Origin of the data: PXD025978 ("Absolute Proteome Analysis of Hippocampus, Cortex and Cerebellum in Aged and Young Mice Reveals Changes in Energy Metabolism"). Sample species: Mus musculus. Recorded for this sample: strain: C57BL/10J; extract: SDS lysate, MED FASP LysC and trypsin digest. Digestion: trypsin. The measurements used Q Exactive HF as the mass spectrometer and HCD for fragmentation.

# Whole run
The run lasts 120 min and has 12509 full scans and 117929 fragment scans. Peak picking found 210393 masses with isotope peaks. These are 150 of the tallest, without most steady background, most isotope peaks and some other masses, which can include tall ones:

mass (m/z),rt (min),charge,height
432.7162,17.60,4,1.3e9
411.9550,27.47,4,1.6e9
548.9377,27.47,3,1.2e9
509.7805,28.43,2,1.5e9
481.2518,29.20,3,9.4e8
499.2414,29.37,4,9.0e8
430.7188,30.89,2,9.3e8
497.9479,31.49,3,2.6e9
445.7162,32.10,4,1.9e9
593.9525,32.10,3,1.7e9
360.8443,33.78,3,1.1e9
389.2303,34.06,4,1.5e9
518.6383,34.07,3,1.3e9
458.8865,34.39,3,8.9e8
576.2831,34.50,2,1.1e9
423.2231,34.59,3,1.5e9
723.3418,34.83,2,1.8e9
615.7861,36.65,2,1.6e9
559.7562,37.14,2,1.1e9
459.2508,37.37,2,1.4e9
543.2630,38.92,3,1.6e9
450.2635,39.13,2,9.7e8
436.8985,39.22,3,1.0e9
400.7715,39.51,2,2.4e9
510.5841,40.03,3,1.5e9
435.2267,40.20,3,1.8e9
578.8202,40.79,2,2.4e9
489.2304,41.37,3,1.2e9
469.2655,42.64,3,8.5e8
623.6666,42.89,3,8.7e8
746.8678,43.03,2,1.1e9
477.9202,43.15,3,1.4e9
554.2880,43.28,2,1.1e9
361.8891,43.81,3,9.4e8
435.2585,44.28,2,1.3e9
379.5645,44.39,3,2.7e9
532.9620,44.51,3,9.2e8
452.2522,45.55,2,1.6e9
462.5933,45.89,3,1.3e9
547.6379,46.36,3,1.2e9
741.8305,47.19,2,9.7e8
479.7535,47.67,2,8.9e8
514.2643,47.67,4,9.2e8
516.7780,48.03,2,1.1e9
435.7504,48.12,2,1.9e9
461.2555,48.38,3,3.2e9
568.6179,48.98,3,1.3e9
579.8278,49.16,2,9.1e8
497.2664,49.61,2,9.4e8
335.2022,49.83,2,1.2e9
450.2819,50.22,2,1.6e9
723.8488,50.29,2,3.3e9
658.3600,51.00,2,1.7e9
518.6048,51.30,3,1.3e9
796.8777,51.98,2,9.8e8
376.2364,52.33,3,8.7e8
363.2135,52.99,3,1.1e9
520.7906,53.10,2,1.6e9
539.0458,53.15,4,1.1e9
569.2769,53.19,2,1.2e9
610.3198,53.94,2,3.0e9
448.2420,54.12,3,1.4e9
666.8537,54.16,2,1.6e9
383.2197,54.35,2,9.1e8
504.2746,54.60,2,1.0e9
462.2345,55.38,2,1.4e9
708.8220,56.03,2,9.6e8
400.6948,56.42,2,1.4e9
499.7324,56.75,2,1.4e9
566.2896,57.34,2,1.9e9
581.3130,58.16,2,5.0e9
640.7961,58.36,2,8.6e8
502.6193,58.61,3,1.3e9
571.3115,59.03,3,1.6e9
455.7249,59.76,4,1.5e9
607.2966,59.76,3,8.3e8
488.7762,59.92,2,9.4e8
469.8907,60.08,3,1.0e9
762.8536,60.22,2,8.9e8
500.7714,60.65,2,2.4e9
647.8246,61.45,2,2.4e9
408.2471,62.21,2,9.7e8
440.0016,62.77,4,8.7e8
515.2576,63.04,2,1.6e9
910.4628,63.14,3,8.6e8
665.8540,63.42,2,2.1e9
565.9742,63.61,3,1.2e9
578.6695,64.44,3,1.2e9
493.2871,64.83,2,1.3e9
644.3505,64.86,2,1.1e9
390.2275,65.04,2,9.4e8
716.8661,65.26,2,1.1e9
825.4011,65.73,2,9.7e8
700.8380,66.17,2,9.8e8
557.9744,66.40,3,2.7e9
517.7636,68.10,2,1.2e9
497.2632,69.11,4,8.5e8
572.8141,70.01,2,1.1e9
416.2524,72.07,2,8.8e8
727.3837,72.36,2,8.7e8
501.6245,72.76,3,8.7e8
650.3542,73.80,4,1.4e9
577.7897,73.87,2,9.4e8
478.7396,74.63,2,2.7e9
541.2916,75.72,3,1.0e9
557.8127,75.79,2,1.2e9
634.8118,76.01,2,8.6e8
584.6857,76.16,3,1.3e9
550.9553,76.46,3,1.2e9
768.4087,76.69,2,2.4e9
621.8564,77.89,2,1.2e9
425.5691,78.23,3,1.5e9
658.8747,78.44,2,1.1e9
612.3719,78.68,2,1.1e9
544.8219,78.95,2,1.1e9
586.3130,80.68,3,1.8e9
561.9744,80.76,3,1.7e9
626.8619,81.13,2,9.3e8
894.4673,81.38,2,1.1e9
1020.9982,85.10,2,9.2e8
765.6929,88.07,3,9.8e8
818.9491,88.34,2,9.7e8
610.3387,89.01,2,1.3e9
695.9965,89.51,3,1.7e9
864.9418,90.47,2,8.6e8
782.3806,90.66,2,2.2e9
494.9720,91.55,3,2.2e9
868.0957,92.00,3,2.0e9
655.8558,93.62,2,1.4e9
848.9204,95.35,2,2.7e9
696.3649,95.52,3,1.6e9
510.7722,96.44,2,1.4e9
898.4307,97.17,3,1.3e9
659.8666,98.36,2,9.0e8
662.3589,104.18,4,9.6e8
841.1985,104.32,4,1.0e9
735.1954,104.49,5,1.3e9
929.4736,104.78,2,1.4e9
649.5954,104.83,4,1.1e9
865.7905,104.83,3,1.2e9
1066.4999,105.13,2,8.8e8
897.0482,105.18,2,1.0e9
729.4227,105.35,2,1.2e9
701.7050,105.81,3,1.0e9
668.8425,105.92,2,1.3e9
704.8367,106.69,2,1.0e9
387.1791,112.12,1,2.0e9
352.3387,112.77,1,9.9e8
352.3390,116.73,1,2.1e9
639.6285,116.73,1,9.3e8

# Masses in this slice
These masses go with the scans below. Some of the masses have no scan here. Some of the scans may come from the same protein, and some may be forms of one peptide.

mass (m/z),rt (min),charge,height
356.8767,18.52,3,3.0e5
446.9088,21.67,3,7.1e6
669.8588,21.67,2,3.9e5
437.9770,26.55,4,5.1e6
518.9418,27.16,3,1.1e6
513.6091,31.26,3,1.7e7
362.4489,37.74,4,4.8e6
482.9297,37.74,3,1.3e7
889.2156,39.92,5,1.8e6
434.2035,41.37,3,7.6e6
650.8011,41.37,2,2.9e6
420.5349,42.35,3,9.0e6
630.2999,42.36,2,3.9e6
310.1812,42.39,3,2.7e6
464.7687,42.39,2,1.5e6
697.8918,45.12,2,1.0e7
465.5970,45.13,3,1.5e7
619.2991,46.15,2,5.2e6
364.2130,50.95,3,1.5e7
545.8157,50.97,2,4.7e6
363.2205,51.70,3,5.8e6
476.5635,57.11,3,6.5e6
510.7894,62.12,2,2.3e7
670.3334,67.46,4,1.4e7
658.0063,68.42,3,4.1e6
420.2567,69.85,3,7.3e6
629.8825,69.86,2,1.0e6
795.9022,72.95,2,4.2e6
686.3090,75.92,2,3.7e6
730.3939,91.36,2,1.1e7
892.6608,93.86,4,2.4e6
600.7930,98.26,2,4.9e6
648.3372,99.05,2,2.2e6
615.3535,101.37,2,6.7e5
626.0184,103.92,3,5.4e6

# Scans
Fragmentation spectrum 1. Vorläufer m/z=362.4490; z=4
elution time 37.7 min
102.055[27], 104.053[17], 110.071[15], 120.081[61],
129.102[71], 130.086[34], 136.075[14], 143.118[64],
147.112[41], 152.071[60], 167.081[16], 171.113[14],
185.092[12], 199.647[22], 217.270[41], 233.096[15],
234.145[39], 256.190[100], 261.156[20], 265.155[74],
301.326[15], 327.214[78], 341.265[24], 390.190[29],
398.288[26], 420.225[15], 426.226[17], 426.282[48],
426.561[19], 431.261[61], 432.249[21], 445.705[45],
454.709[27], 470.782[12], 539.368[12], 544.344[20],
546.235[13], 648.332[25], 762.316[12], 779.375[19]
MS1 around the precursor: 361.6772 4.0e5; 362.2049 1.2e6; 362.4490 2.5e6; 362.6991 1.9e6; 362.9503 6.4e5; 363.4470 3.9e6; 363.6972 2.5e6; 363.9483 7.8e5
Identified fragments: {"327.214": "b3", "129.102": "y1-H2O", "143.118": "a2", "426.282": "b4", "445.705": "y7-H2O^2", "147.112": "y1", "234.145": "y2", "130.086": "y1-NH3", "390.190": "y6^2", "102.055": "Imm-E", "454.709": "y7^2", "398.288": "a4", "648.332": "y5", "779.375": "y6", "426.561": "y10^3 iso1", "426.226": "y10^3", "104.053": "Imm-M", "171.113": "b2", "546.235": "internal-EMER", "539.368": "b5"}
Top candidate: GLRVIEMERESK
Probability correct: 0.99
Protein: Cytoskeleton-associated protein 5 (Ckap5, A2AGT5)

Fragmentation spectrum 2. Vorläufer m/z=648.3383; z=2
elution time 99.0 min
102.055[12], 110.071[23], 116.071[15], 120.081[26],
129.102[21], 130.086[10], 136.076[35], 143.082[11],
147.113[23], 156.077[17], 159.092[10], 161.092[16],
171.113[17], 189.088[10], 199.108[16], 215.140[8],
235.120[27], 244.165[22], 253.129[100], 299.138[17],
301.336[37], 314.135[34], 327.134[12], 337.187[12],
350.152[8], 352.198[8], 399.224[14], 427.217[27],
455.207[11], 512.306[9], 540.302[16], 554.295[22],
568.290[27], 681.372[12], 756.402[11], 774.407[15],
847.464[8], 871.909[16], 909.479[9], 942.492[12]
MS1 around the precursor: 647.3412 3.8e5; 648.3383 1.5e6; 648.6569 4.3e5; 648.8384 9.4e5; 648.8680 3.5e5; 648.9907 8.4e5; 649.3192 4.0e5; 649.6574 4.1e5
Identified fragments: {"253.129": "y2", "314.135": "internal-PTD", "235.120": "y2-H2O", "568.290": "y5", "427.217": "internal-PTDL", "110.071": "Imm-H", "554.295": "y10^2", "156.077": "y1", "540.302": "internal-PTDLI", "161.092": "a2", "681.372": "y6", "455.207": "y4", "189.088": "b2", "909.479": "y8", "352.198": "y3"}
Top candidate: STPTDLILCVPH
Probability correct: 0.99
Protein: Cytoskeleton-associated protein 5 (Ckap5, A2AGT5)

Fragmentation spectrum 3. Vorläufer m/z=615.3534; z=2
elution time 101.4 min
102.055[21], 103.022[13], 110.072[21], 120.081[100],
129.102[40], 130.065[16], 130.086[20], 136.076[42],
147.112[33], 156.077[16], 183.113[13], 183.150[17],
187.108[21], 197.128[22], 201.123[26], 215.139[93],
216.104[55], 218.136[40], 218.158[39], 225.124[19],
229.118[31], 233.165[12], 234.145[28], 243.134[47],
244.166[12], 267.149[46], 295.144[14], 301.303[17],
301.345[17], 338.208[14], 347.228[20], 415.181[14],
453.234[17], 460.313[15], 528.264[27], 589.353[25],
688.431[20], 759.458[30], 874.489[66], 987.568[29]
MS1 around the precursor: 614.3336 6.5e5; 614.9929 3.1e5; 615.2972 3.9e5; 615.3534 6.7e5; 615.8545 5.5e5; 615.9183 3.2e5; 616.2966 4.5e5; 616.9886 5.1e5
Identified fragments: {"215.139": "a2", "874.489": "y8", "243.134": "b2", "129.102": "y1-H2O", "147.112": "y1", "229.118": "internal-LD", "759.458": "y7", "987.568": "y9", "234.145": "y2", "201.123": "internal-LS", "589.353": "y5", "102.055": "a1", "130.086": "y1-NH3", "347.228": "y3", "688.431": "y6", "225.124": "b2-H2O", "453.234": "b4-H2O", "460.313": "y4", "415.181": "internal-DAVE", "338.208": "b3-H2O", "183.113": "internal-LS-H2O"}
Top candidate: ELLDAVEILSK
Probability correct: 0.99
Protein: Cytoskeleton-associated protein 5 (Ckap5, A2AGT5)

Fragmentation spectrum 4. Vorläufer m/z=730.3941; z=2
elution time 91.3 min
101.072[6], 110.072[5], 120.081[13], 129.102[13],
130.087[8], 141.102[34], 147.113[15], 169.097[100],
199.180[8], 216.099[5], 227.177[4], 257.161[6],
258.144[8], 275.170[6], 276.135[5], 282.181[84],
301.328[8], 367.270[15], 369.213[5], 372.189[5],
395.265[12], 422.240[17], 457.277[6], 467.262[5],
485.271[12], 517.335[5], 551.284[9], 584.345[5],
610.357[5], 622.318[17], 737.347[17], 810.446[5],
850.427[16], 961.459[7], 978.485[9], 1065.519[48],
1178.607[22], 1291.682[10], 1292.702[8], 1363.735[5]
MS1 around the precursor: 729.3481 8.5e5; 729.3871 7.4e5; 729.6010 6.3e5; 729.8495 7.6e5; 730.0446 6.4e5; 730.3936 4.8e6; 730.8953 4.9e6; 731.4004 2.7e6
Identified fragments: {"169.097": "b2", "282.181": "b3", "1065.519": "y9", "141.102": "a2", "1178.607": "y10", "422.240": "y3", "622.318": "y5", "737.347": "y6", "850.427": "y7", "367.270": "a4", "147.113": "y1", "120.081": "Imm-F", "129.102": "y1-H2O", "395.265": "b4", "1291.682": "y11", "551.284": "y4", "978.485": "y8", "258.144": "y2-NH3", "199.180": "internal-LL-CO", "130.087": "y1-NH3", "961.459": "y8-NH3", "275.170": "y2", "101.072": "Imm-Q", "257.161": "y2-H2O", "276.135": "internal-FQ", "610.357": "b6", "216.099": "internal-SQ", "227.177": "internal-LL"}
Top candidate: PALLSQIDAEFQK
Probability correct: 0.99
Protein: Cytoskeleton-associated protein 5 (Ckap5, A2AGT5)

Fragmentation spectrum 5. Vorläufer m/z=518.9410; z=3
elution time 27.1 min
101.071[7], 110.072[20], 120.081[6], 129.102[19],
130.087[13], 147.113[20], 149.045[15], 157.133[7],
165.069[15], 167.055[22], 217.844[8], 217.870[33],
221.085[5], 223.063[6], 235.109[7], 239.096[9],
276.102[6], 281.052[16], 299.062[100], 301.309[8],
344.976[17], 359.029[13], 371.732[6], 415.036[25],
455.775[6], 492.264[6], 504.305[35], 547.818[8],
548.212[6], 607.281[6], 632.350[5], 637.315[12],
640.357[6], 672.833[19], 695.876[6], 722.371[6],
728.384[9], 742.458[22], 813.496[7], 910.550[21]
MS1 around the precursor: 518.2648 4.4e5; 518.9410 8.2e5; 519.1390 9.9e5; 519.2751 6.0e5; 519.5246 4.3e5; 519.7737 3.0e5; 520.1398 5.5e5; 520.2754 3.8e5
Identified fragments: {"504.305": "y10^2", "742.458": "y7", "910.550": "y9", "147.113": "y1", "129.102": "y1-H2O", "130.087": "y1-NH3", "547.818": "y11^2", "813.496": "y8", "101.071": "Imm-Q", "276.102": "b2", "695.876": "y14-NH3^2", "371.732": "y7^2", "548.212": "b5", "455.775": "y9^2", "640.357": "y13^2"}
Top candidate: M[Oxidation]QGQSPPAPTRGIAK
Probability correct: 0.99
Protein: Cytoskeleton-associated protein 5 (Ckap5, A2AGT5)

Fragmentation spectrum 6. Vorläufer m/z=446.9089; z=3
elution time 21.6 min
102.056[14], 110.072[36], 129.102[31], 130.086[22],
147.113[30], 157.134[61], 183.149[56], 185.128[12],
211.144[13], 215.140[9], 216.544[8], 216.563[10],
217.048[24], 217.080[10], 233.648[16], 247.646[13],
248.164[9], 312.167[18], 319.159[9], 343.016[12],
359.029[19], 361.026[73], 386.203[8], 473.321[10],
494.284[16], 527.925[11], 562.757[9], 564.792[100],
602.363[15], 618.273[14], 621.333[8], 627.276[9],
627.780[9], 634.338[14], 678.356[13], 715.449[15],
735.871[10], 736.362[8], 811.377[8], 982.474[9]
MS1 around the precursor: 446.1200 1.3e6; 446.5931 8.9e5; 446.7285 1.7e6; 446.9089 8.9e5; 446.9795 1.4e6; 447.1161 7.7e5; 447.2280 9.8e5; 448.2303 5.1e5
Identified fragments: {"564.792": "y13^2", "183.149": "a2", "129.102": "y1-H2O", "147.113": "y1", "130.086": "y1-NH3", "211.144": "b2", "319.159": "y3", "621.333": "y14^2"}
Top candidate: PLPGRAAASGAAGDK
Probability correct: 0.85
Protein: Cytoskeleton-associated protein 5 (Ckap5, A2AGT5)

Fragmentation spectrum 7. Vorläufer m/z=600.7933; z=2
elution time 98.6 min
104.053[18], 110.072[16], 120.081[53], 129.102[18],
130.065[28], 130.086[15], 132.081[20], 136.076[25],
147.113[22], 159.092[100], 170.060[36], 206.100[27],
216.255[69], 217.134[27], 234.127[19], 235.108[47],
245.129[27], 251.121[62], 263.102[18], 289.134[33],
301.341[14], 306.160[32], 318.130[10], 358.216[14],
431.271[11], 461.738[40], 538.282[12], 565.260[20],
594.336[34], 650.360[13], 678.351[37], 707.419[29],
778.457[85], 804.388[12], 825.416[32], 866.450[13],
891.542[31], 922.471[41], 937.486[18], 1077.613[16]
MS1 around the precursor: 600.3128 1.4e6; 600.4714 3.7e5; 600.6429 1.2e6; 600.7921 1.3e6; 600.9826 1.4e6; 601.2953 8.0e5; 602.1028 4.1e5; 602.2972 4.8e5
Identified fragments: {"251.121": "a2", "120.081": "Imm-F", "922.471": "y8", "461.738": "y8^2", "678.351": "y6", "825.416": "y7", "147.113": "y1", "565.260": "y5", "104.053": "Imm-M", "129.102": "y1-H2O", "130.086": "y1-NH3"}
Top candidate: MFPFIMEGTK
Probability correct: 0.99
Protein: Cytoskeleton-associated protein 5 (Ckap5, A2AGT5)
Looks chimeric with: WFATTDWIAIYQRK, 3+, precursor 600.31. Ions: y3 431.271, y4 594.336, y5 707.419, y6 778.457, y7 891.542, y8 1077.613

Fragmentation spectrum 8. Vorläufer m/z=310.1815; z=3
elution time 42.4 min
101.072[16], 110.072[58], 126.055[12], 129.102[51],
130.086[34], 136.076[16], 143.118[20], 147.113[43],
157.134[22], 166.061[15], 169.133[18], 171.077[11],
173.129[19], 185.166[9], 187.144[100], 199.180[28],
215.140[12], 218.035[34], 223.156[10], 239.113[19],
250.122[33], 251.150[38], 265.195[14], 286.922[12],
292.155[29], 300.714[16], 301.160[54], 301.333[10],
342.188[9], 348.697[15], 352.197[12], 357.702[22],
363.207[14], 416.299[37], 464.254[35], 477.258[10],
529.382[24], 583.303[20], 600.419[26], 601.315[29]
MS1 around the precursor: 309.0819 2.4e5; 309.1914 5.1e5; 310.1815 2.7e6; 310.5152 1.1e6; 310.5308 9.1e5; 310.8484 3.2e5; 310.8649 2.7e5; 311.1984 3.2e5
Identified fragments: {"187.144": "a2", "110.072": "Imm-H", "301.160": "y5^2", "129.102": "y1-H2O", "147.113": "y1", "251.150": "internal-LH", "464.254": "y4", "130.086": "y1-NH3", "250.122": "y2", "601.315": "y5", "292.155": "y5-H2O^2", "357.702": "y6^2", "583.303": "y5-H2O", "239.113": "internal-HT", "348.697": "y6-H2O^2", "363.207": "y3", "215.140": "b2", "352.197": "internal-LHT", "223.156": "internal-LH-CO"}
Top candidate: TLLHTLCK
Probability correct: 0.99
Protein: Cytoskeleton-associated protein 5 (Ckap5, A2AGT5)

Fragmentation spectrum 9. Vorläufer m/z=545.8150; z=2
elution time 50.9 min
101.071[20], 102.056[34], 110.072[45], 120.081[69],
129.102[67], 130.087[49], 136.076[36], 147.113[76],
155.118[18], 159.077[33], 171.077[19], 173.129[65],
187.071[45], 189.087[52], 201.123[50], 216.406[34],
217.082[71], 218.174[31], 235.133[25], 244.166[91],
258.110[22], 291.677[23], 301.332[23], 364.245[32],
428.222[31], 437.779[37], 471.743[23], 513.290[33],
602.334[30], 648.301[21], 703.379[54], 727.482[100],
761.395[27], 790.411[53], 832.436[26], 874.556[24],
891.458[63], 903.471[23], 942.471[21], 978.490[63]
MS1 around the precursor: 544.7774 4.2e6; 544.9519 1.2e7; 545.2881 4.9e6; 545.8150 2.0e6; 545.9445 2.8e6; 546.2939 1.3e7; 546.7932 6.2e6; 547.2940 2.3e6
Identified fragments: {"727.482": "y6", "147.113": "y1", "217.082": "b2", "120.081": "Imm-F", "129.102": "y1-H2O", "189.087": "a2", "130.087": "y1-NH3", "437.779": "y7^2", "102.056": "Imm-E", "364.245": "y6^2", "874.556": "y7"}
Top candidate: SEFPIRTLK
Probability correct: 0.90
Protein: Cytoskeleton-associated protein 5 (Ckap5, A2AGT5)
Looks chimeric with: GEAACQELLR, 2+, precursor 545.27. Ions: b2 187.071, b3 258.110, y6 761.395, y7 832.436, y8 903.471

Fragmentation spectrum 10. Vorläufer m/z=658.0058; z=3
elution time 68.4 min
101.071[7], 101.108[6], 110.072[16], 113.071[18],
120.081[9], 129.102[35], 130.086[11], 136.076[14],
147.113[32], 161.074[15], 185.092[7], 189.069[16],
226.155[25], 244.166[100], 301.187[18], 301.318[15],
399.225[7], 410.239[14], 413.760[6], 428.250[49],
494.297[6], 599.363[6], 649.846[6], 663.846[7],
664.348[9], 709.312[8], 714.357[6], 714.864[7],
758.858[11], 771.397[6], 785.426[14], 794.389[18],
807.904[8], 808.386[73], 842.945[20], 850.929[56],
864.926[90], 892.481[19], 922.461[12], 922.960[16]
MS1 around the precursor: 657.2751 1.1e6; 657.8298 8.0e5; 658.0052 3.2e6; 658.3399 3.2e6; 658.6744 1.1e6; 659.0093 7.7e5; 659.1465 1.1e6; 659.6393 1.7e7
Identified fragments: {"244.166": "y2", "864.926": "b15^2", "808.386": "b14^2", "129.102": "y1-H2O", "147.113": "y1", "226.155": "y2-H2O", "842.945": "y14^2", "892.481": "y15^2", "189.069": "b2", "161.074": "a2", "785.426": "y13^2", "130.086": "y1-NH3", "758.858": "b13^2", "709.312": "b12^2", "413.760": "y7^2", "101.108": "Imm-K"}
Top candidate: GMVDWARNSEDRVVIPK
Probability correct: 0.99
Protein: Adhesion G protein-coupled receptor B3 (Adgrb3, Q80ZF8)

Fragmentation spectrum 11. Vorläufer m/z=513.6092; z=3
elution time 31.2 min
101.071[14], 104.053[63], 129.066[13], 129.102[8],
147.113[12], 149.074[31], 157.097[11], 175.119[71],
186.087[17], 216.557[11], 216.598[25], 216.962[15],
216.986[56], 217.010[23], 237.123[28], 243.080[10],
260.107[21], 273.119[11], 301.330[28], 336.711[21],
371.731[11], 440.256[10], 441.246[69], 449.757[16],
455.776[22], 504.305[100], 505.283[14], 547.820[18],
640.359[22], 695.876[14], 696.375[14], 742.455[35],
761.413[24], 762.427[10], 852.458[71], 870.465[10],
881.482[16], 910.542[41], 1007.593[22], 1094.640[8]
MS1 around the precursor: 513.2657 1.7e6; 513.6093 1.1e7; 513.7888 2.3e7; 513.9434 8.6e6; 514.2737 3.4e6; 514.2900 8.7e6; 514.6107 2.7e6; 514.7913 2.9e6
Compared with scan 5, this peptide measures about 16.00 Da lighter. Shared peaks include that scan's y1, y7, y7^2, y9, y9^2, y10^2, y11^2 and y13^2. Shifted by that mass: scan 5's b2 to 260.107.
Identified fragments: {"504.305": "y10^2", "104.053": "Imm-M", "910.542": "y9", "742.455": "y7", "455.776": "y9^2", "640.359": "y13^2", "1007.593": "y10", "260.107": "b2", "547.820": "y11^2", "101.071": "Imm-Q", "696.375": "y14-NH3^2 iso1", "695.876": "y14-NH3^2", "147.113": "y1", "273.119": "internal-GQS", "371.731": "y7^2", "243.080": "b2-NH3", "129.102": "y1-H2O", "1094.640": "y11"}
Top candidate: MQGQSPPAPTRGIAK
Probability correct: 0.90
Protein: Cytoskeleton-associated protein 5 (Ckap5, A2AGT5)

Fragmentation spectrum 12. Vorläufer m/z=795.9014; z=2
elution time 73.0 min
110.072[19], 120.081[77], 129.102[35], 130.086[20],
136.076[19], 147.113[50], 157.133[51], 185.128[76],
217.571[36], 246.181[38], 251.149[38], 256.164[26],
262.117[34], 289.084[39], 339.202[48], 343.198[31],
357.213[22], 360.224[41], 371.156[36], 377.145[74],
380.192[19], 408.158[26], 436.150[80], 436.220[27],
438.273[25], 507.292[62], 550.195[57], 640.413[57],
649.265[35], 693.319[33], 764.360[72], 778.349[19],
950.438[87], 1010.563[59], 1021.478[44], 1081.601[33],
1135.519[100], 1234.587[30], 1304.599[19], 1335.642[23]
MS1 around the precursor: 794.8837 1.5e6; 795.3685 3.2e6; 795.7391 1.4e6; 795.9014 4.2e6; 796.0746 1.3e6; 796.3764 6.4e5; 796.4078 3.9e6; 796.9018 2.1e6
Identified fragments: {"1135.519": "y10", "950.438": "y8", "185.128": "b2", "764.360": "y7", "157.133": "a2", "147.113": "y1", "339.202": "b4-H2O", "1021.478": "y9", "129.102": "y1-H2O", "693.319": "y6", "1234.587": "y11", "436.220": "y4", "256.164": "b3", "438.273": "b5-H2O", "1335.642": "y12", "357.213": "b4", "130.086": "y1-NH3"}
Top candidate: ALATVNAWAEQTGMK
Probability correct: 0.99
Protein: Cytoskeleton-associated protein 5 (Ckap5, A2AGT5)

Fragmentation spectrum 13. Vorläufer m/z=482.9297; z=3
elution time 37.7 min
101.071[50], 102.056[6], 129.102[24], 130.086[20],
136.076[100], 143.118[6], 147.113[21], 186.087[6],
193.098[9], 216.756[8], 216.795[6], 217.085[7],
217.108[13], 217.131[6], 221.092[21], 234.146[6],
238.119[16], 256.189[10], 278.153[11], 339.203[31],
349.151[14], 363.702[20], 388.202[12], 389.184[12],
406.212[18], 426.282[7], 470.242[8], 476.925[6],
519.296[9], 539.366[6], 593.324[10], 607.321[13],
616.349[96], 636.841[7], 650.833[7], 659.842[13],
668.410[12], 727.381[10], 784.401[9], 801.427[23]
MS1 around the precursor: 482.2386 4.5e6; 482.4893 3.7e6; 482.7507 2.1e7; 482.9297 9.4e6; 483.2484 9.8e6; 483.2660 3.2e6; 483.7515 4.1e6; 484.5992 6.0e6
The same neutral mass as scan 1, at another charge and at about the same time. Recurring here: that scan's b4, b5, y1 and y2.
Identified fragments: {"129.102": "y1-H2O", "147.113": "y1", "130.086": "y1-NH3", "607.321": "b10^2", "668.410": "b6", "426.282": "b4", "650.833": "b11^2", "143.118": "a2", "539.366": "b5", "102.056": "Imm-E", "476.925": "precursor-H2O^3", "234.146": "y2"}
Top candidate: GLRVIEMERESK
Probability correct: 0.99
Protein: Cytoskeleton-associated protein 5 (Ckap5, A2AGT5)
Looks chimeric with: YGQPIQMK, 2+, precursor 482.75. Ions: b2 221.092, y2 278.153, b3 349.151, y3 406.212, y4 519.296, y5 616.349, y7 801.427

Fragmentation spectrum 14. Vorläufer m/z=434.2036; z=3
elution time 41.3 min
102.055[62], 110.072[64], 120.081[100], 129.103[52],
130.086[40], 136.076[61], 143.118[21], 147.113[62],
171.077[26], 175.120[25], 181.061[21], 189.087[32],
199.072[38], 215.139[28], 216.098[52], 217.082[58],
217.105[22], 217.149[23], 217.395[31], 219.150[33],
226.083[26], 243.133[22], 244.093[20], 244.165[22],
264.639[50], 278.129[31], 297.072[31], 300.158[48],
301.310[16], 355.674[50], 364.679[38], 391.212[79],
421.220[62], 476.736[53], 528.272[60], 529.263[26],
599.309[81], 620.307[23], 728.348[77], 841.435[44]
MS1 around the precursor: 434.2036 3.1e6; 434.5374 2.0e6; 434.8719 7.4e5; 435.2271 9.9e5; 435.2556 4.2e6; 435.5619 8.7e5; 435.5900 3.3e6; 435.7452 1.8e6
Identified fragments: {"599.309": "y5", "391.212": "y3", "728.348": "y6", "110.072": "Imm-H", "421.220": "y7^2", "102.055": "Imm-E", "528.272": "y4", "217.082": "internal-ES", "476.736": "y8-H2O^2", "216.098": "a2", "264.639": "y4^2", "355.674": "y6-H2O^2", "300.158": "y5^2", "841.435": "y7", "199.072": "internal-ES-H2O", "364.679": "y6^2", "189.087": "internal-ES-CO", "278.129": "y2", "215.139": "internal-EL-CO", "529.263": "y9^2", "226.083": "b2-H2O", "175.120": "y1", "243.133": "internal-EL", "244.093": "b2"}
Top candidate: NESELEAHLCR
Probability correct: 0.99
Protein: Cytoskeleton-associated protein 5 (Ckap5, A2AGT5)

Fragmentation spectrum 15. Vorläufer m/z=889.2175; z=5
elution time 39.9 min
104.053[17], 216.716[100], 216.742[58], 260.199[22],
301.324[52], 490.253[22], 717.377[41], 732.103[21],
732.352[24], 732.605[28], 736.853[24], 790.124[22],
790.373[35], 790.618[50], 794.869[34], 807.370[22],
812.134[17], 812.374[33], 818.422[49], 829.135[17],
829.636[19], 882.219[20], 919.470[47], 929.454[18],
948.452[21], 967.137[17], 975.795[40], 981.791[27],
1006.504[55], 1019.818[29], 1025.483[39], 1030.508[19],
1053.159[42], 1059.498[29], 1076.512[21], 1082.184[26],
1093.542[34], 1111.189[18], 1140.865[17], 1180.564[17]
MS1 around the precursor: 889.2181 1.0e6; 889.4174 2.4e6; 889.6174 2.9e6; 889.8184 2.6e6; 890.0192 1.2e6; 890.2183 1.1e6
Identified fragments: {"1006.504": "y9", "818.422": "y7", "919.470": "y8", "717.377": "y6", "1025.483": "b27^3", "1093.542": "y10", "981.791": "b26^3", "260.199": "y2", "490.253": "y4", "1076.512": "y10-NH3", "1030.508": "b17^2", "104.053": "Imm-M", "1180.564": "y11"}
Top candidate: LSQLRESREQHQHSDLDSNQTHSAGTMTSSSSTTNIDDLK
Probability correct: 0.90
Protein: Cytoskeleton-associated protein 5 (Ckap5, A2AGT5)

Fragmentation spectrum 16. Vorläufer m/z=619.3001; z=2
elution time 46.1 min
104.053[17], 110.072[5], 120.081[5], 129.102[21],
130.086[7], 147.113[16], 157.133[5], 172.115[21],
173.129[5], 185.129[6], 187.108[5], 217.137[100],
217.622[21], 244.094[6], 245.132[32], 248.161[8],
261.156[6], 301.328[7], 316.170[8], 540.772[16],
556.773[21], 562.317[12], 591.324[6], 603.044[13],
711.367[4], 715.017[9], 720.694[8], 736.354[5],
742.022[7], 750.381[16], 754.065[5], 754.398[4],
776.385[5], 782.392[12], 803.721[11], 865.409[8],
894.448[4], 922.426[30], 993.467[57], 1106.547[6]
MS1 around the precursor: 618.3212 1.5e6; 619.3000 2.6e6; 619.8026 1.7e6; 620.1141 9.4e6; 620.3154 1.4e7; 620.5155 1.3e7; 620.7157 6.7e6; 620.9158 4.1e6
Identified fragments: {"217.137": "a2", "993.467": "y10", "245.132": "b2", "922.426": "y9", "129.102": "y1-H2O", "104.053": "Imm-M", "147.113": "y1", "750.381": "y7", "562.317": "y5", "865.409": "y8", "316.170": "b3", "248.161": "y2", "130.086": "y1-NH3", "244.094": "internal-AGD", "1106.547": "y11", "185.129": "internal-LA", "157.133": "internal-LA-CO"}
Top candidate: MLAGDGMSQVTK
Probability correct: 0.99
Protein: Adhesion G protein-coupled receptor B3 (Adgrb3, Q80ZF8)

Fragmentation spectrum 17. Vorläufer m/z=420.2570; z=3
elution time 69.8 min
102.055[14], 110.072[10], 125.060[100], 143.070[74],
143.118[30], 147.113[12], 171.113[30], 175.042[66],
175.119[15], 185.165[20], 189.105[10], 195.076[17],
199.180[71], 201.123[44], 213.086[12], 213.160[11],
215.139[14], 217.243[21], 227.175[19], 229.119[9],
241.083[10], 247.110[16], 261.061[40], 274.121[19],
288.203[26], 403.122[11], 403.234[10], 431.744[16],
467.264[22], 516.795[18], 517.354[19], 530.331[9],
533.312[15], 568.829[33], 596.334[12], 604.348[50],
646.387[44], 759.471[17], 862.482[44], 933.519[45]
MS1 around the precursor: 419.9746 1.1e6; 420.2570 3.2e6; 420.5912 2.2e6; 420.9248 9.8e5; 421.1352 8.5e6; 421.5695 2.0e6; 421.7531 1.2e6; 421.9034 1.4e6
Identified fragments: {"199.180": "a2", "933.519": "y8", "862.482": "y7", "646.387": "y5", "467.264": "y8^2", "227.175": "b2", "274.121": "internal-VAC", "516.795": "y9^2", "759.471": "y6", "431.744": "y7^2", "102.055": "Imm-E", "147.113": "y1"}
Top candidate: IIVACIETLRK
Probability correct: 0.99
Protein: Cytoskeleton-associated protein 5 (Ckap5, A2AGT5)

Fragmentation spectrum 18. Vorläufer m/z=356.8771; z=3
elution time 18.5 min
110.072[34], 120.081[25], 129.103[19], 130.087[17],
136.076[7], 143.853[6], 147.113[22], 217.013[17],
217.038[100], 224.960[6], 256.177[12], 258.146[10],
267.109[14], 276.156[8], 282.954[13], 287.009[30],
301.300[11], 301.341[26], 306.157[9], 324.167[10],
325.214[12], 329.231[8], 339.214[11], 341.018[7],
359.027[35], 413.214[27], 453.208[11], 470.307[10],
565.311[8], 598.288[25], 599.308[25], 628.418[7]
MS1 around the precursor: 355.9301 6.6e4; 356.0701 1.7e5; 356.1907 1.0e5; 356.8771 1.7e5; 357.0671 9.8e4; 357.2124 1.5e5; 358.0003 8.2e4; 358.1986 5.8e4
Identified fragments: {"110.072": "Imm-H", "413.214": "y3", "599.308": "y5", "147.113": "y1", "129.103": "y1-H2O", "130.087": "y1-NH3", "256.177": "b2", "453.208": "internal-SVHE", "339.214": "b3-H2O", "324.167": "internal-SVH", "258.146": "y2-H2O", "470.307": "b4", "306.157": "internal-SVH-H2O", "276.156": "y2", "329.231": "a3"}
Top candidate: RVTISVHEK
Probability correct: 0.95
Protein: Platelet-derived growth factor receptor alpha (Pdgfra, P26618)

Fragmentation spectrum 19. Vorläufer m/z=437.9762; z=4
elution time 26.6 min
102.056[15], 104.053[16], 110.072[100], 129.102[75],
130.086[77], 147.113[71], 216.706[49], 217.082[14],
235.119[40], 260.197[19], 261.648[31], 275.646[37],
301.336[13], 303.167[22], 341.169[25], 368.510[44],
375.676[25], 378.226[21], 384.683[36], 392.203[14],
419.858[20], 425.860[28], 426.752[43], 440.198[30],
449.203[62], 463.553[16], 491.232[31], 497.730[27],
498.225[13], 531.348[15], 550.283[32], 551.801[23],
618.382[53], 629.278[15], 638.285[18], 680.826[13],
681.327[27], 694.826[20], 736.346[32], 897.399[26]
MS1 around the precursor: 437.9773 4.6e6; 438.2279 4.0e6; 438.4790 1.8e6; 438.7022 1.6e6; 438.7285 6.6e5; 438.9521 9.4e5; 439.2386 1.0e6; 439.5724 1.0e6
Identified fragments: {"110.072": "Imm-H", "130.086": "y1-NH3", "129.102": "y1-H2O", "147.113": "y1", "449.203": "b8^2", "618.382": "y6", "426.752": "y8^2", "235.119": "internal-PH", "275.646": "b5^2", "384.683": "b7^2", "550.283": "b5", "736.346": "b14-H2O^2", "440.198": "b8-H2O^2", "425.860": "b12^3", "497.730": "b9^2", "681.327": "b6", "897.399": "b8", "375.676": "b7-H2O^2", "341.169": "b6^2", "378.226": "y7^2", "694.826": "b13^2", "260.197": "y2", "638.285": "b12^2", "104.053": "Imm-M", "463.553": "b13^3", "531.348": "y5", "629.278": "b12-H2O^2", "102.056": "Imm-E", "217.082": "internal-SE"}
Top candidate: HRAGQMSEPHSGLTLK
Probability correct: 0.99
Protein: Adhesion G protein-coupled receptor B3 (Adgrb3, Q80ZF8)

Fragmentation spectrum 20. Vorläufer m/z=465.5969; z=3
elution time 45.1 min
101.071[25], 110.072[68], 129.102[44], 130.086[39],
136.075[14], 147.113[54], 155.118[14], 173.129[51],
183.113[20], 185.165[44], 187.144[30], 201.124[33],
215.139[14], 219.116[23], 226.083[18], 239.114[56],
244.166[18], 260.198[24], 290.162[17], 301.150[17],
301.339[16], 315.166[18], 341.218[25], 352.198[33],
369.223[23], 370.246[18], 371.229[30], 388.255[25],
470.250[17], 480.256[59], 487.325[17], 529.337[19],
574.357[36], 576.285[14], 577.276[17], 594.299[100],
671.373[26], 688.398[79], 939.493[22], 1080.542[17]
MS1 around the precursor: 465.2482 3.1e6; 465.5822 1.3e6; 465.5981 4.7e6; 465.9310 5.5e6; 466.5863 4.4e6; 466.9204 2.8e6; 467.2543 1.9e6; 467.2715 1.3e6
Identified fragments: {"594.299": "b5", "688.398": "y6", "110.072": "Imm-H", "480.256": "b4", "239.114": "b2", "147.113": "y1", "129.102": "y1-H2O", "130.086": "y1-NH3", "574.357": "y5", "352.198": "b3", "371.229": "y3-NH3", "187.144": "internal-TL-CO", "671.373": "y6-NH3", "101.071": "Imm-Q", "341.218": "internal-VQL", "388.255": "y3", "260.198": "y2", "244.166": "y4^2", "315.166": "internal-INS", "370.246": "y3-H2O", "301.150": "internal-NSV", "487.325": "y4", "577.276": "b5-NH3", "576.285": "b5-H2O", "215.139": "internal-TL"}
Top candidate: HTLQNINSVQLK
Probability correct: 0.99
Protein: Cytoskeleton-associated protein 5 (Ckap5, A2AGT5)

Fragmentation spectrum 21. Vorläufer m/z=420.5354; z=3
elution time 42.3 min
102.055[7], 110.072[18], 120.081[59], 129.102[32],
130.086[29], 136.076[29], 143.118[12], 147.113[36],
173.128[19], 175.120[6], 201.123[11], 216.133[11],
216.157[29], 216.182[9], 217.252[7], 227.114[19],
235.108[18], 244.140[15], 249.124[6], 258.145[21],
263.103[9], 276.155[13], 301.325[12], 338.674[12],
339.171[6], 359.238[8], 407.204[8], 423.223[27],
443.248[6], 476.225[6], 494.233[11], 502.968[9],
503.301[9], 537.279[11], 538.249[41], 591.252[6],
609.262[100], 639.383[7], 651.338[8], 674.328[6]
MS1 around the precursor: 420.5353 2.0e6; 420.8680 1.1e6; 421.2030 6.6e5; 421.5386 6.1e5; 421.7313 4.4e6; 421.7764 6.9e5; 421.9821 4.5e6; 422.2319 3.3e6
Identified fragments: {"609.262": "b5", "120.081": "Imm-F", "538.249": "y4", "147.113": "y1", "129.102": "y1-H2O", "136.076": "Imm-Y", "130.086": "y1-NH3", "423.223": "y3", "258.145": "y2-H2O", "227.114": "b2-NH3", "235.108": "internal-DF-CO", "244.140": "b2", "276.155": "y2", "494.233": "b4", "263.103": "internal-DF", "651.338": "y5", "407.204": "b3", "102.055": "Imm-E", "591.252": "b5-H2O", "476.225": "b4-H2O"}
Top candidate: SRYSDLDFEK
Probability correct: 0.99
Protein: Adhesion G protein-coupled receptor B3 (Adgrb3, Q80ZF8)

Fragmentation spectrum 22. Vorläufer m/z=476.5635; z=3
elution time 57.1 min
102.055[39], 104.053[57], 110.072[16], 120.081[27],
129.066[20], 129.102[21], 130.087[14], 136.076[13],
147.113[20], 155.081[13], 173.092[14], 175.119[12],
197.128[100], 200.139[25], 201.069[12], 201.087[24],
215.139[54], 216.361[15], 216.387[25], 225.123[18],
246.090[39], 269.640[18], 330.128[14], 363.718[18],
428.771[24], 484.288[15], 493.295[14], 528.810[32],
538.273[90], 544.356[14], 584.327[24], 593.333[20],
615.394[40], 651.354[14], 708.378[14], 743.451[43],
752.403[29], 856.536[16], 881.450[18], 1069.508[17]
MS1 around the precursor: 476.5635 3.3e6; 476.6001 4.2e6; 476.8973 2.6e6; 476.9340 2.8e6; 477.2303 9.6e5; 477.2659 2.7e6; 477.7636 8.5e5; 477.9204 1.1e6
Identified fragments: {"538.273": "y4", "104.053": "Imm-M", "102.055": "Imm-E", "246.090": "b2", "752.403": "y6", "269.640": "y4^2", "881.450": "y7", "1069.508": "y9", "110.072": "Imm-H", "651.354": "y5", "175.119": "y1"}
Top candidate: MNIGMETLPHER
Probability correct: 0.99
Protein: Adhesion G protein-coupled receptor B3 (Adgrb3, Q80ZF8)
Looks chimeric with: EIEAEIQALRQK, 3+, precursor 476.60. Ions: y1 147.113, y4 544.356, y5 615.394, y6 743.451, y7 856.536

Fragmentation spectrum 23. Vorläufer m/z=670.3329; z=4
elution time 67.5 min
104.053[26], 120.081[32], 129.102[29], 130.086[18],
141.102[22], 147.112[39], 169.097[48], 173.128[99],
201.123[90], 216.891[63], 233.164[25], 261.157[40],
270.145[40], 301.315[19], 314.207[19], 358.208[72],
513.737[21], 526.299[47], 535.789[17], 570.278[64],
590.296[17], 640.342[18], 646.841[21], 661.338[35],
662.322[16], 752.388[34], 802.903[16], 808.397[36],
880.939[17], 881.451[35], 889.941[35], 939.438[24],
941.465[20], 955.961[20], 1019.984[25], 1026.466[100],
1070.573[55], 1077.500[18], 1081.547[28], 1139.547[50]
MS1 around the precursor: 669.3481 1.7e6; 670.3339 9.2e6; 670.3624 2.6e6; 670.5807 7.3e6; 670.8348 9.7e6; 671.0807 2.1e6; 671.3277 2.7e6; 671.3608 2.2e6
Identified fragments: {"358.208": "y3", "526.299": "y5", "261.157": "y2", "147.112": "y1", "889.941": "b15^2", "752.388": "b12^2", "120.081": "Imm-F", "129.102": "y1-H2O", "104.053": "Imm-M", "1019.984": "b17^2", "646.841": "b10^2", "640.342": "y6", "130.086": "y1-NH3", "590.296": "b9^2", "880.939": "b15-H2O^2", "802.903": "b13^2"}
Top candidate: FQTLDRFRDIPNTSSMENPAPNK
Probability correct: 0.90
Protein: Adhesion G protein-coupled receptor B3 (Adgrb3, Q80ZF8)

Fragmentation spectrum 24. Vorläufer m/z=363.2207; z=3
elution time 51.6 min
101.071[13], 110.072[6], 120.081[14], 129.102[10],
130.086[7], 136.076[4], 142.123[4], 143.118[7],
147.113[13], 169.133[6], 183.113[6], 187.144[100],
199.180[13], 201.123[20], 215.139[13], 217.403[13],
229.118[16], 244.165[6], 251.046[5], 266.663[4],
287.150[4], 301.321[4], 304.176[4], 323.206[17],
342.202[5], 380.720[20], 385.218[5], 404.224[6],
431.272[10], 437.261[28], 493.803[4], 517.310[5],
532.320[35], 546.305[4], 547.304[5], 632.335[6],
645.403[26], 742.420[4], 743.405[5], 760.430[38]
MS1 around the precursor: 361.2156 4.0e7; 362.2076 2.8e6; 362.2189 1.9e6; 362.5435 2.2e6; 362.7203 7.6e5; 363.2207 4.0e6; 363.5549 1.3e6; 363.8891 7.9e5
Identified fragments: {"187.144": "a2", "760.430": "y6", "532.320": "y4", "437.261": "y7^2", "645.403": "y5", "201.123": "internal-LD-CO", "380.720": "y6^2", "323.206": "y5^2", "229.118": "internal-LD", "215.139": "b2", "147.113": "y1", "101.071": "Imm-Q", "431.272": "y3", "129.102": "y1-H2O", "130.086": "y1-NH3", "342.202": "internal-LLD", "743.405": "y6-NH3", "493.803": "y8^2", "266.663": "y4^2", "742.420": "y6-H2O"}
Top candidate: TLLDLTQRK
Probability correct: 0.99
Protein: Adhesion G protein-coupled receptor B3 (Adgrb3, Q80ZF8)

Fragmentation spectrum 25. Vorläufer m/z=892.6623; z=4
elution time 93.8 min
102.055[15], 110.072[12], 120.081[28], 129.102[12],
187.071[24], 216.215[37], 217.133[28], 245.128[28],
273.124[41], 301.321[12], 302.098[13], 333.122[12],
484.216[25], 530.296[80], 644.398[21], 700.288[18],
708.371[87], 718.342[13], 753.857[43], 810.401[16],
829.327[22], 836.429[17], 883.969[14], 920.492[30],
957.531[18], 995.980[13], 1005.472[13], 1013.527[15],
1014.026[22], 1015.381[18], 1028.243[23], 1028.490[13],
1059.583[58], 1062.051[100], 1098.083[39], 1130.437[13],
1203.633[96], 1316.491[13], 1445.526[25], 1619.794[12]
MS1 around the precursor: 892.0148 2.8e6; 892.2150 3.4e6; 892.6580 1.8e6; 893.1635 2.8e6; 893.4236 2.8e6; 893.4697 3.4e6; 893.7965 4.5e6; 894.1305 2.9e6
Identified fragments: {"1062.051": "y20^2", "708.371": "y20^3", "920.492": "y17^2", "1445.526": "b14", "484.216": "b5", "829.327": "b8", "1014.026": "y19^2 iso1", "957.531": "y8", "1015.381": "b10", "700.288": "b7", "102.055": "Imm-E", "1013.527": "y19^2", "1130.437": "b11", "302.098": "internal-DEG", "1316.491": "b13", "110.072": "Imm-H", "129.102": "y1-H2O"}
Top candidate: HSTSATDEGEDGEEPGEGGNDVVDLLPRIEISDK
Probability correct: 0.90
Protein: Cytoskeleton-associated protein 5 (Ckap5, A2AGT5)

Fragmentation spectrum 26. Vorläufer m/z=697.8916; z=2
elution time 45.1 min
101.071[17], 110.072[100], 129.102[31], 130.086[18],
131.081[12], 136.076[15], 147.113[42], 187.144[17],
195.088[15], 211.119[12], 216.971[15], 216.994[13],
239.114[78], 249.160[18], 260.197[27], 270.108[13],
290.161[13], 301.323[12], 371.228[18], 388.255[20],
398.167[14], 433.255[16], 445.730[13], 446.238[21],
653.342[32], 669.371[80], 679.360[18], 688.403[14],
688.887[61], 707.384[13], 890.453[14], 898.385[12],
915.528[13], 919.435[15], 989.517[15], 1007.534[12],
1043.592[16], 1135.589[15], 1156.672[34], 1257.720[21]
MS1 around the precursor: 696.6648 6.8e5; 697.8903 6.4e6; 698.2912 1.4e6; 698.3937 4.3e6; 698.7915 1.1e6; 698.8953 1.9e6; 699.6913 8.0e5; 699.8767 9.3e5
The same neutral mass as scan 20, in a different charge state and at about the same time. The peaks in common include scan 20's b2, y1, y2, y3 and y6.
Identified fragments: {"110.072": "Imm-H", "239.114": "b2", "688.887": "precursor-H2O^2", "147.113": "y1", "1156.672": "y10", "129.102": "y1-H2O", "260.197": "y2", "1257.720": "y11", "388.255": "y3", "371.228": "y3-NH3", "130.086": "y1-NH3", "101.071": "Imm-Q", "1043.592": "y9", "989.517": "b9-H2O", "1135.589": "b10", "890.453": "b8-H2O", "688.403": "y6", "445.730": "b8-H2O^2", "915.528": "y8", "707.384": "b6", "1007.534": "b9", "211.119": "a2"}
Top candidate: HTLQNINSVQLK
Probability correct: 0.99
Protein: Cytoskeleton-associated protein 5 (Ckap5, A2AGT5)

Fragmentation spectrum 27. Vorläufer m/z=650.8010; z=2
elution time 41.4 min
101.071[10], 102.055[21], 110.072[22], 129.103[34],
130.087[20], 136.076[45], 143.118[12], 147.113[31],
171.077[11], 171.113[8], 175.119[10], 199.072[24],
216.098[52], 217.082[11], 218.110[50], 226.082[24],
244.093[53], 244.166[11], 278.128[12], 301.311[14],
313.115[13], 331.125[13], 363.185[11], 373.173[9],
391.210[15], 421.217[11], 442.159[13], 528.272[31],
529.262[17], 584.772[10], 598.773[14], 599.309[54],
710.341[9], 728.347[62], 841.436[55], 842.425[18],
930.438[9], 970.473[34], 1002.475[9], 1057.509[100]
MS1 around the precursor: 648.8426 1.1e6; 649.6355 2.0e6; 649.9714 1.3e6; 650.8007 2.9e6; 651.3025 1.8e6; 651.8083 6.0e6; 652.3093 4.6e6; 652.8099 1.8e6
The same neutral mass as scan 14, in a different charge state and at about the same time. Recurring here: that scan's y2, y3, y4, y5, y6, y7, y7^2 and y9^2.
Identified fragments: {"1057.509": "y9", "728.347": "y6", "841.436": "y7", "599.309": "y5", "244.093": "b2", "216.098": "a2", "970.473": "y8", "528.272": "y4", "226.082": "b2-H2O", "199.072": "internal-ES-H2O", "110.072": "Imm-H", "102.055": "Imm-E", "529.262": "y9^2", "391.210": "y3", "331.125": "b3", "442.159": "b4-H2O", "313.115": "b3-H2O", "278.128": "y2", "217.082": "internal-ES", "421.217": "y7^2", "584.772": "y10-H2O^2", "175.119": "y1", "710.341": "y6-H2O"}
Top candidate: NESELEAHLCR
Probability correct: 0.99
Protein: Cytoskeleton-associated protein 5 (Ckap5, A2AGT5)

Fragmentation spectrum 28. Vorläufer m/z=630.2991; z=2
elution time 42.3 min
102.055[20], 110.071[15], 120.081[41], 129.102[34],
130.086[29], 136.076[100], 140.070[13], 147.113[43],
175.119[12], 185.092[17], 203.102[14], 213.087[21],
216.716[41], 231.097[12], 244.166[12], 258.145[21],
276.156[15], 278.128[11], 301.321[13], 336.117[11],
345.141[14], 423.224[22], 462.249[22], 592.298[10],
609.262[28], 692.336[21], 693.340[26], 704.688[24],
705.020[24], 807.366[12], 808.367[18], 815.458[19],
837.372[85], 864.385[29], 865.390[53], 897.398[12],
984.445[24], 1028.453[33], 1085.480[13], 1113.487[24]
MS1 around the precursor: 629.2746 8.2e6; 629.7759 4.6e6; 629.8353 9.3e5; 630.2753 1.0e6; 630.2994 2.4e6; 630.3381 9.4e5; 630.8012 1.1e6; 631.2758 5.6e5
The same neutral mass as scan 21, at another charge and at about the same time. The peaks in common include scan 21's b5, y1, y2 and y3.
Identified fragments: {"136.076": "Imm-Y", "837.372": "b7", "147.113": "y1", "120.081": "Imm-F", "129.102": "y1-H2O", "130.086": "y1-NH3", "609.262": "b5", "1113.487": "b9", "984.445": "b8", "423.224": "y3", "258.145": "y2-H2O", "102.055": "Imm-E", "276.156": "y2"}
Top candidate: SRYSDLDFEK
Probability correct: 0.90
Protein: Adhesion G protein-coupled receptor B3 (Adgrb3, Q80ZF8)
Looks chimeric with: ETYGDTEAICR, 2+, precursor 629.27. Ions: y1 175.119, b2 231.097, y2 278.128, y4 462.249, y6 692.336, y7 807.366, y8 864.385

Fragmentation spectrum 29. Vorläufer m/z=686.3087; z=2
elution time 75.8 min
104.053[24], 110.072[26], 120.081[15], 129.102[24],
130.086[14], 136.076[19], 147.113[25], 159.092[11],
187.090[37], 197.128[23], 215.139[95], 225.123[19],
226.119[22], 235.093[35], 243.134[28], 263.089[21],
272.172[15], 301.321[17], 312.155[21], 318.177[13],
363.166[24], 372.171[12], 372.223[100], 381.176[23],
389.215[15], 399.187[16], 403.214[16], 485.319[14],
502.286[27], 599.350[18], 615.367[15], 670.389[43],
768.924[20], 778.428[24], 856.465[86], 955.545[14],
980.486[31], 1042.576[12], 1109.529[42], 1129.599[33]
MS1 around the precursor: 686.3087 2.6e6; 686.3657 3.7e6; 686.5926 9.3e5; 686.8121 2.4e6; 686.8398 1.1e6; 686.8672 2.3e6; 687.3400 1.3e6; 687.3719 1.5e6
Identified fragments: {"1109.529": "y9", "235.093": "a2", "980.486": "y8", "502.286": "y4", "778.428": "y6", "104.053": "Imm-M", "263.089": "b2", "136.076": "Imm-Y", "403.214": "y3", "272.172": "y2", "615.367": "y5"}
Top candidate: MMESDYIVMPR
Probability correct: 0.99
Protein: Adhesion G protein-coupled receptor B3 (Adgrb3, Q80ZF8)
Looks chimeric with: EISSVWANLPQK, 2+, precursor 686.37. Ions: y1 147.113, b2 243.134, y3 372.223, y5 599.350, y6 670.389, y7 856.465, y10 1129.599

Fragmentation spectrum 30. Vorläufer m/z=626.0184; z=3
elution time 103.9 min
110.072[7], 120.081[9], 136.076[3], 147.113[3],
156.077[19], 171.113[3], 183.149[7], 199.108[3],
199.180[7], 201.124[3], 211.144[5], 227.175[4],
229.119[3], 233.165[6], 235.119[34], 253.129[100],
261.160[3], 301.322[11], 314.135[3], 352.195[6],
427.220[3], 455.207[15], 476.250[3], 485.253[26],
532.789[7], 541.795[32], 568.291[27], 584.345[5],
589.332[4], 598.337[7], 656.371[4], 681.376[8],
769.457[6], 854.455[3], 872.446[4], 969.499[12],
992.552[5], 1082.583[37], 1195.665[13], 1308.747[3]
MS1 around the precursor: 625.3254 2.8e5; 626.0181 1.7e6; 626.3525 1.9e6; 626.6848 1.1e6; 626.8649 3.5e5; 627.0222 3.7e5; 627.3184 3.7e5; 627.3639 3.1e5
Compared with scan 2, this peptide measures about 580.37 Da heavier. The peaks in common include that scan's y1, y2, y3, y4, y5 and y6. Shifted by that mass: scan 2's b2 to 769.457 (b7 here).
Identified fragments: {"253.129": "y2", "1082.583": "b10", "235.119": "y2-H2O", "541.795": "b10^2", "568.291": "y5", "156.077": "y1", "455.207": "y4", "1195.665": "b11", "681.376": "y6", "183.149": "a2", "598.337": "b11^2", "199.180": "internal-LI-CO", "110.072": "Imm-H", "532.789": "b10-H2O^2", "352.195": "y3", "769.457": "b7", "211.144": "b2", "227.175": "internal-LI", "656.371": "internal-PTLRST", "589.332": "b11-H2O^2", "201.124": "internal-DL-CO", "314.135": "internal-PTD", "1308.747": "b12", "199.108": "internal-PT", "229.119": "internal-DL", "171.113": "internal-PT-CO", "427.220": "internal-PTDL"}
Top candidate: LPTLRSTPTDLILCVPH
Probability correct: 0.99
Protein: Cytoskeleton-associated protein 5 (Ckap5, A2AGT5)

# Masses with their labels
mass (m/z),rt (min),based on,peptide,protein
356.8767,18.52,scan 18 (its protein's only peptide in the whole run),RVTISVHEK,Pdgfra (rests on one peptide)
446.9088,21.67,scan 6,PLPGRAAASGAAGDK,Ckap5
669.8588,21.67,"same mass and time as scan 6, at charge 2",PLPGRAAASGAAGDK,Ckap5
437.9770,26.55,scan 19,HRAGQMSEPHSGLTLK,Adgrb3
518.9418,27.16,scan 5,M[Oxidation]QGQSPPAPTRGIAK,Ckap5
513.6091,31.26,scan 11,MQGQSPPAPTRGIAK,Ckap5
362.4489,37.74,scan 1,GLRVIEMERESK,Ckap5
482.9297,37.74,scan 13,GLRVIEMERESK,Ckap5
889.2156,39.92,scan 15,LSQLRESREQHQHSDLDSNQTHSAGTMTSSSSTTNIDDLK,Ckap5
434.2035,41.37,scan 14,NESELEAHLCR,Ckap5
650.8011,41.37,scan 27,NESELEAHLCR,Ckap5
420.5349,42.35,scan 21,SRYSDLDFEK,Adgrb3
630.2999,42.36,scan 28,SRYSDLDFEK,Adgrb3
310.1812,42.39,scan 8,TLLHTLCK,Ckap5
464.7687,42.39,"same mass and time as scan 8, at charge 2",TLLHTLCK,Ckap5
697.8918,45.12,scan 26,HTLQNINSVQLK,Ckap5
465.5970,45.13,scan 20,HTLQNINSVQLK,Ckap5
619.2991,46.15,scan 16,MLAGDGMSQVTK,Adgrb3
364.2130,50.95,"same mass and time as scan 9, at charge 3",SEFPIRTLK,Ckap5
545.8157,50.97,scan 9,SEFPIRTLK,Ckap5
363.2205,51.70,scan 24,TLLDLTQRK,Adgrb3
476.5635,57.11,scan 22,MNIGMETLPHER,Adgrb3
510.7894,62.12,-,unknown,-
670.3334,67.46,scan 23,FQTLDRFRDIPNTSSMENPAPNK,Adgrb3
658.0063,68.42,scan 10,GMVDWARNSEDRVVIPK,Adgrb3
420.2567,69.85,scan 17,IIVACIETLRK,Ckap5
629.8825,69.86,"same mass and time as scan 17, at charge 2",IIVACIETLRK,Ckap5
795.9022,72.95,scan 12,ALATVNAWAEQTGMK,Ckap5
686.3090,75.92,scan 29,MMESDYIVMPR,Adgrb3
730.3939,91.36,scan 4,PALLSQIDAEFQK,Ckap5
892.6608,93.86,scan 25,HSTSATDEGEDGEEPGEGGNDVVDLLPRIEISDK,Ckap5
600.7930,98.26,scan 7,MFPFIMEGTK,Ckap5
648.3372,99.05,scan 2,STPTDLILCVPH,Ckap5
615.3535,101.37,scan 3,ELLDAVEILSK,Ckap5
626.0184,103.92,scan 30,LPTLRSTPTDLILCVPH,Ckap5

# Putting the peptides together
- Scans 1, 2, 3, 4, 5, 6, 7, 8, 9, 11, 12, 13, 14, 15, 17, 20, 25, 26, 27 and 30: 16 peptides of Cytoskeleton-associated protein 5 (Ckap5, A2AGT5). These scans cover residues 140-150, 201-212, 269-279, 516-530, 799-860, 961-975, 1006-1022, 1325-1334, 1753-1769, 1786-1796, 1883-1894 and 1982-2021 of its 2032 residues.
- Scans 10, 16, 19, 21, 22, 23, 24, 28 and 29: 8 peptides of Adhesion G protein-coupled receptor B3 (Adgrb3, Q80ZF8). These scans cover residues 589-609, 727-743, 1060-1075, 1303-1313, 1328-1339, 1417-1426 and 1445-1467 of its 1522 residues.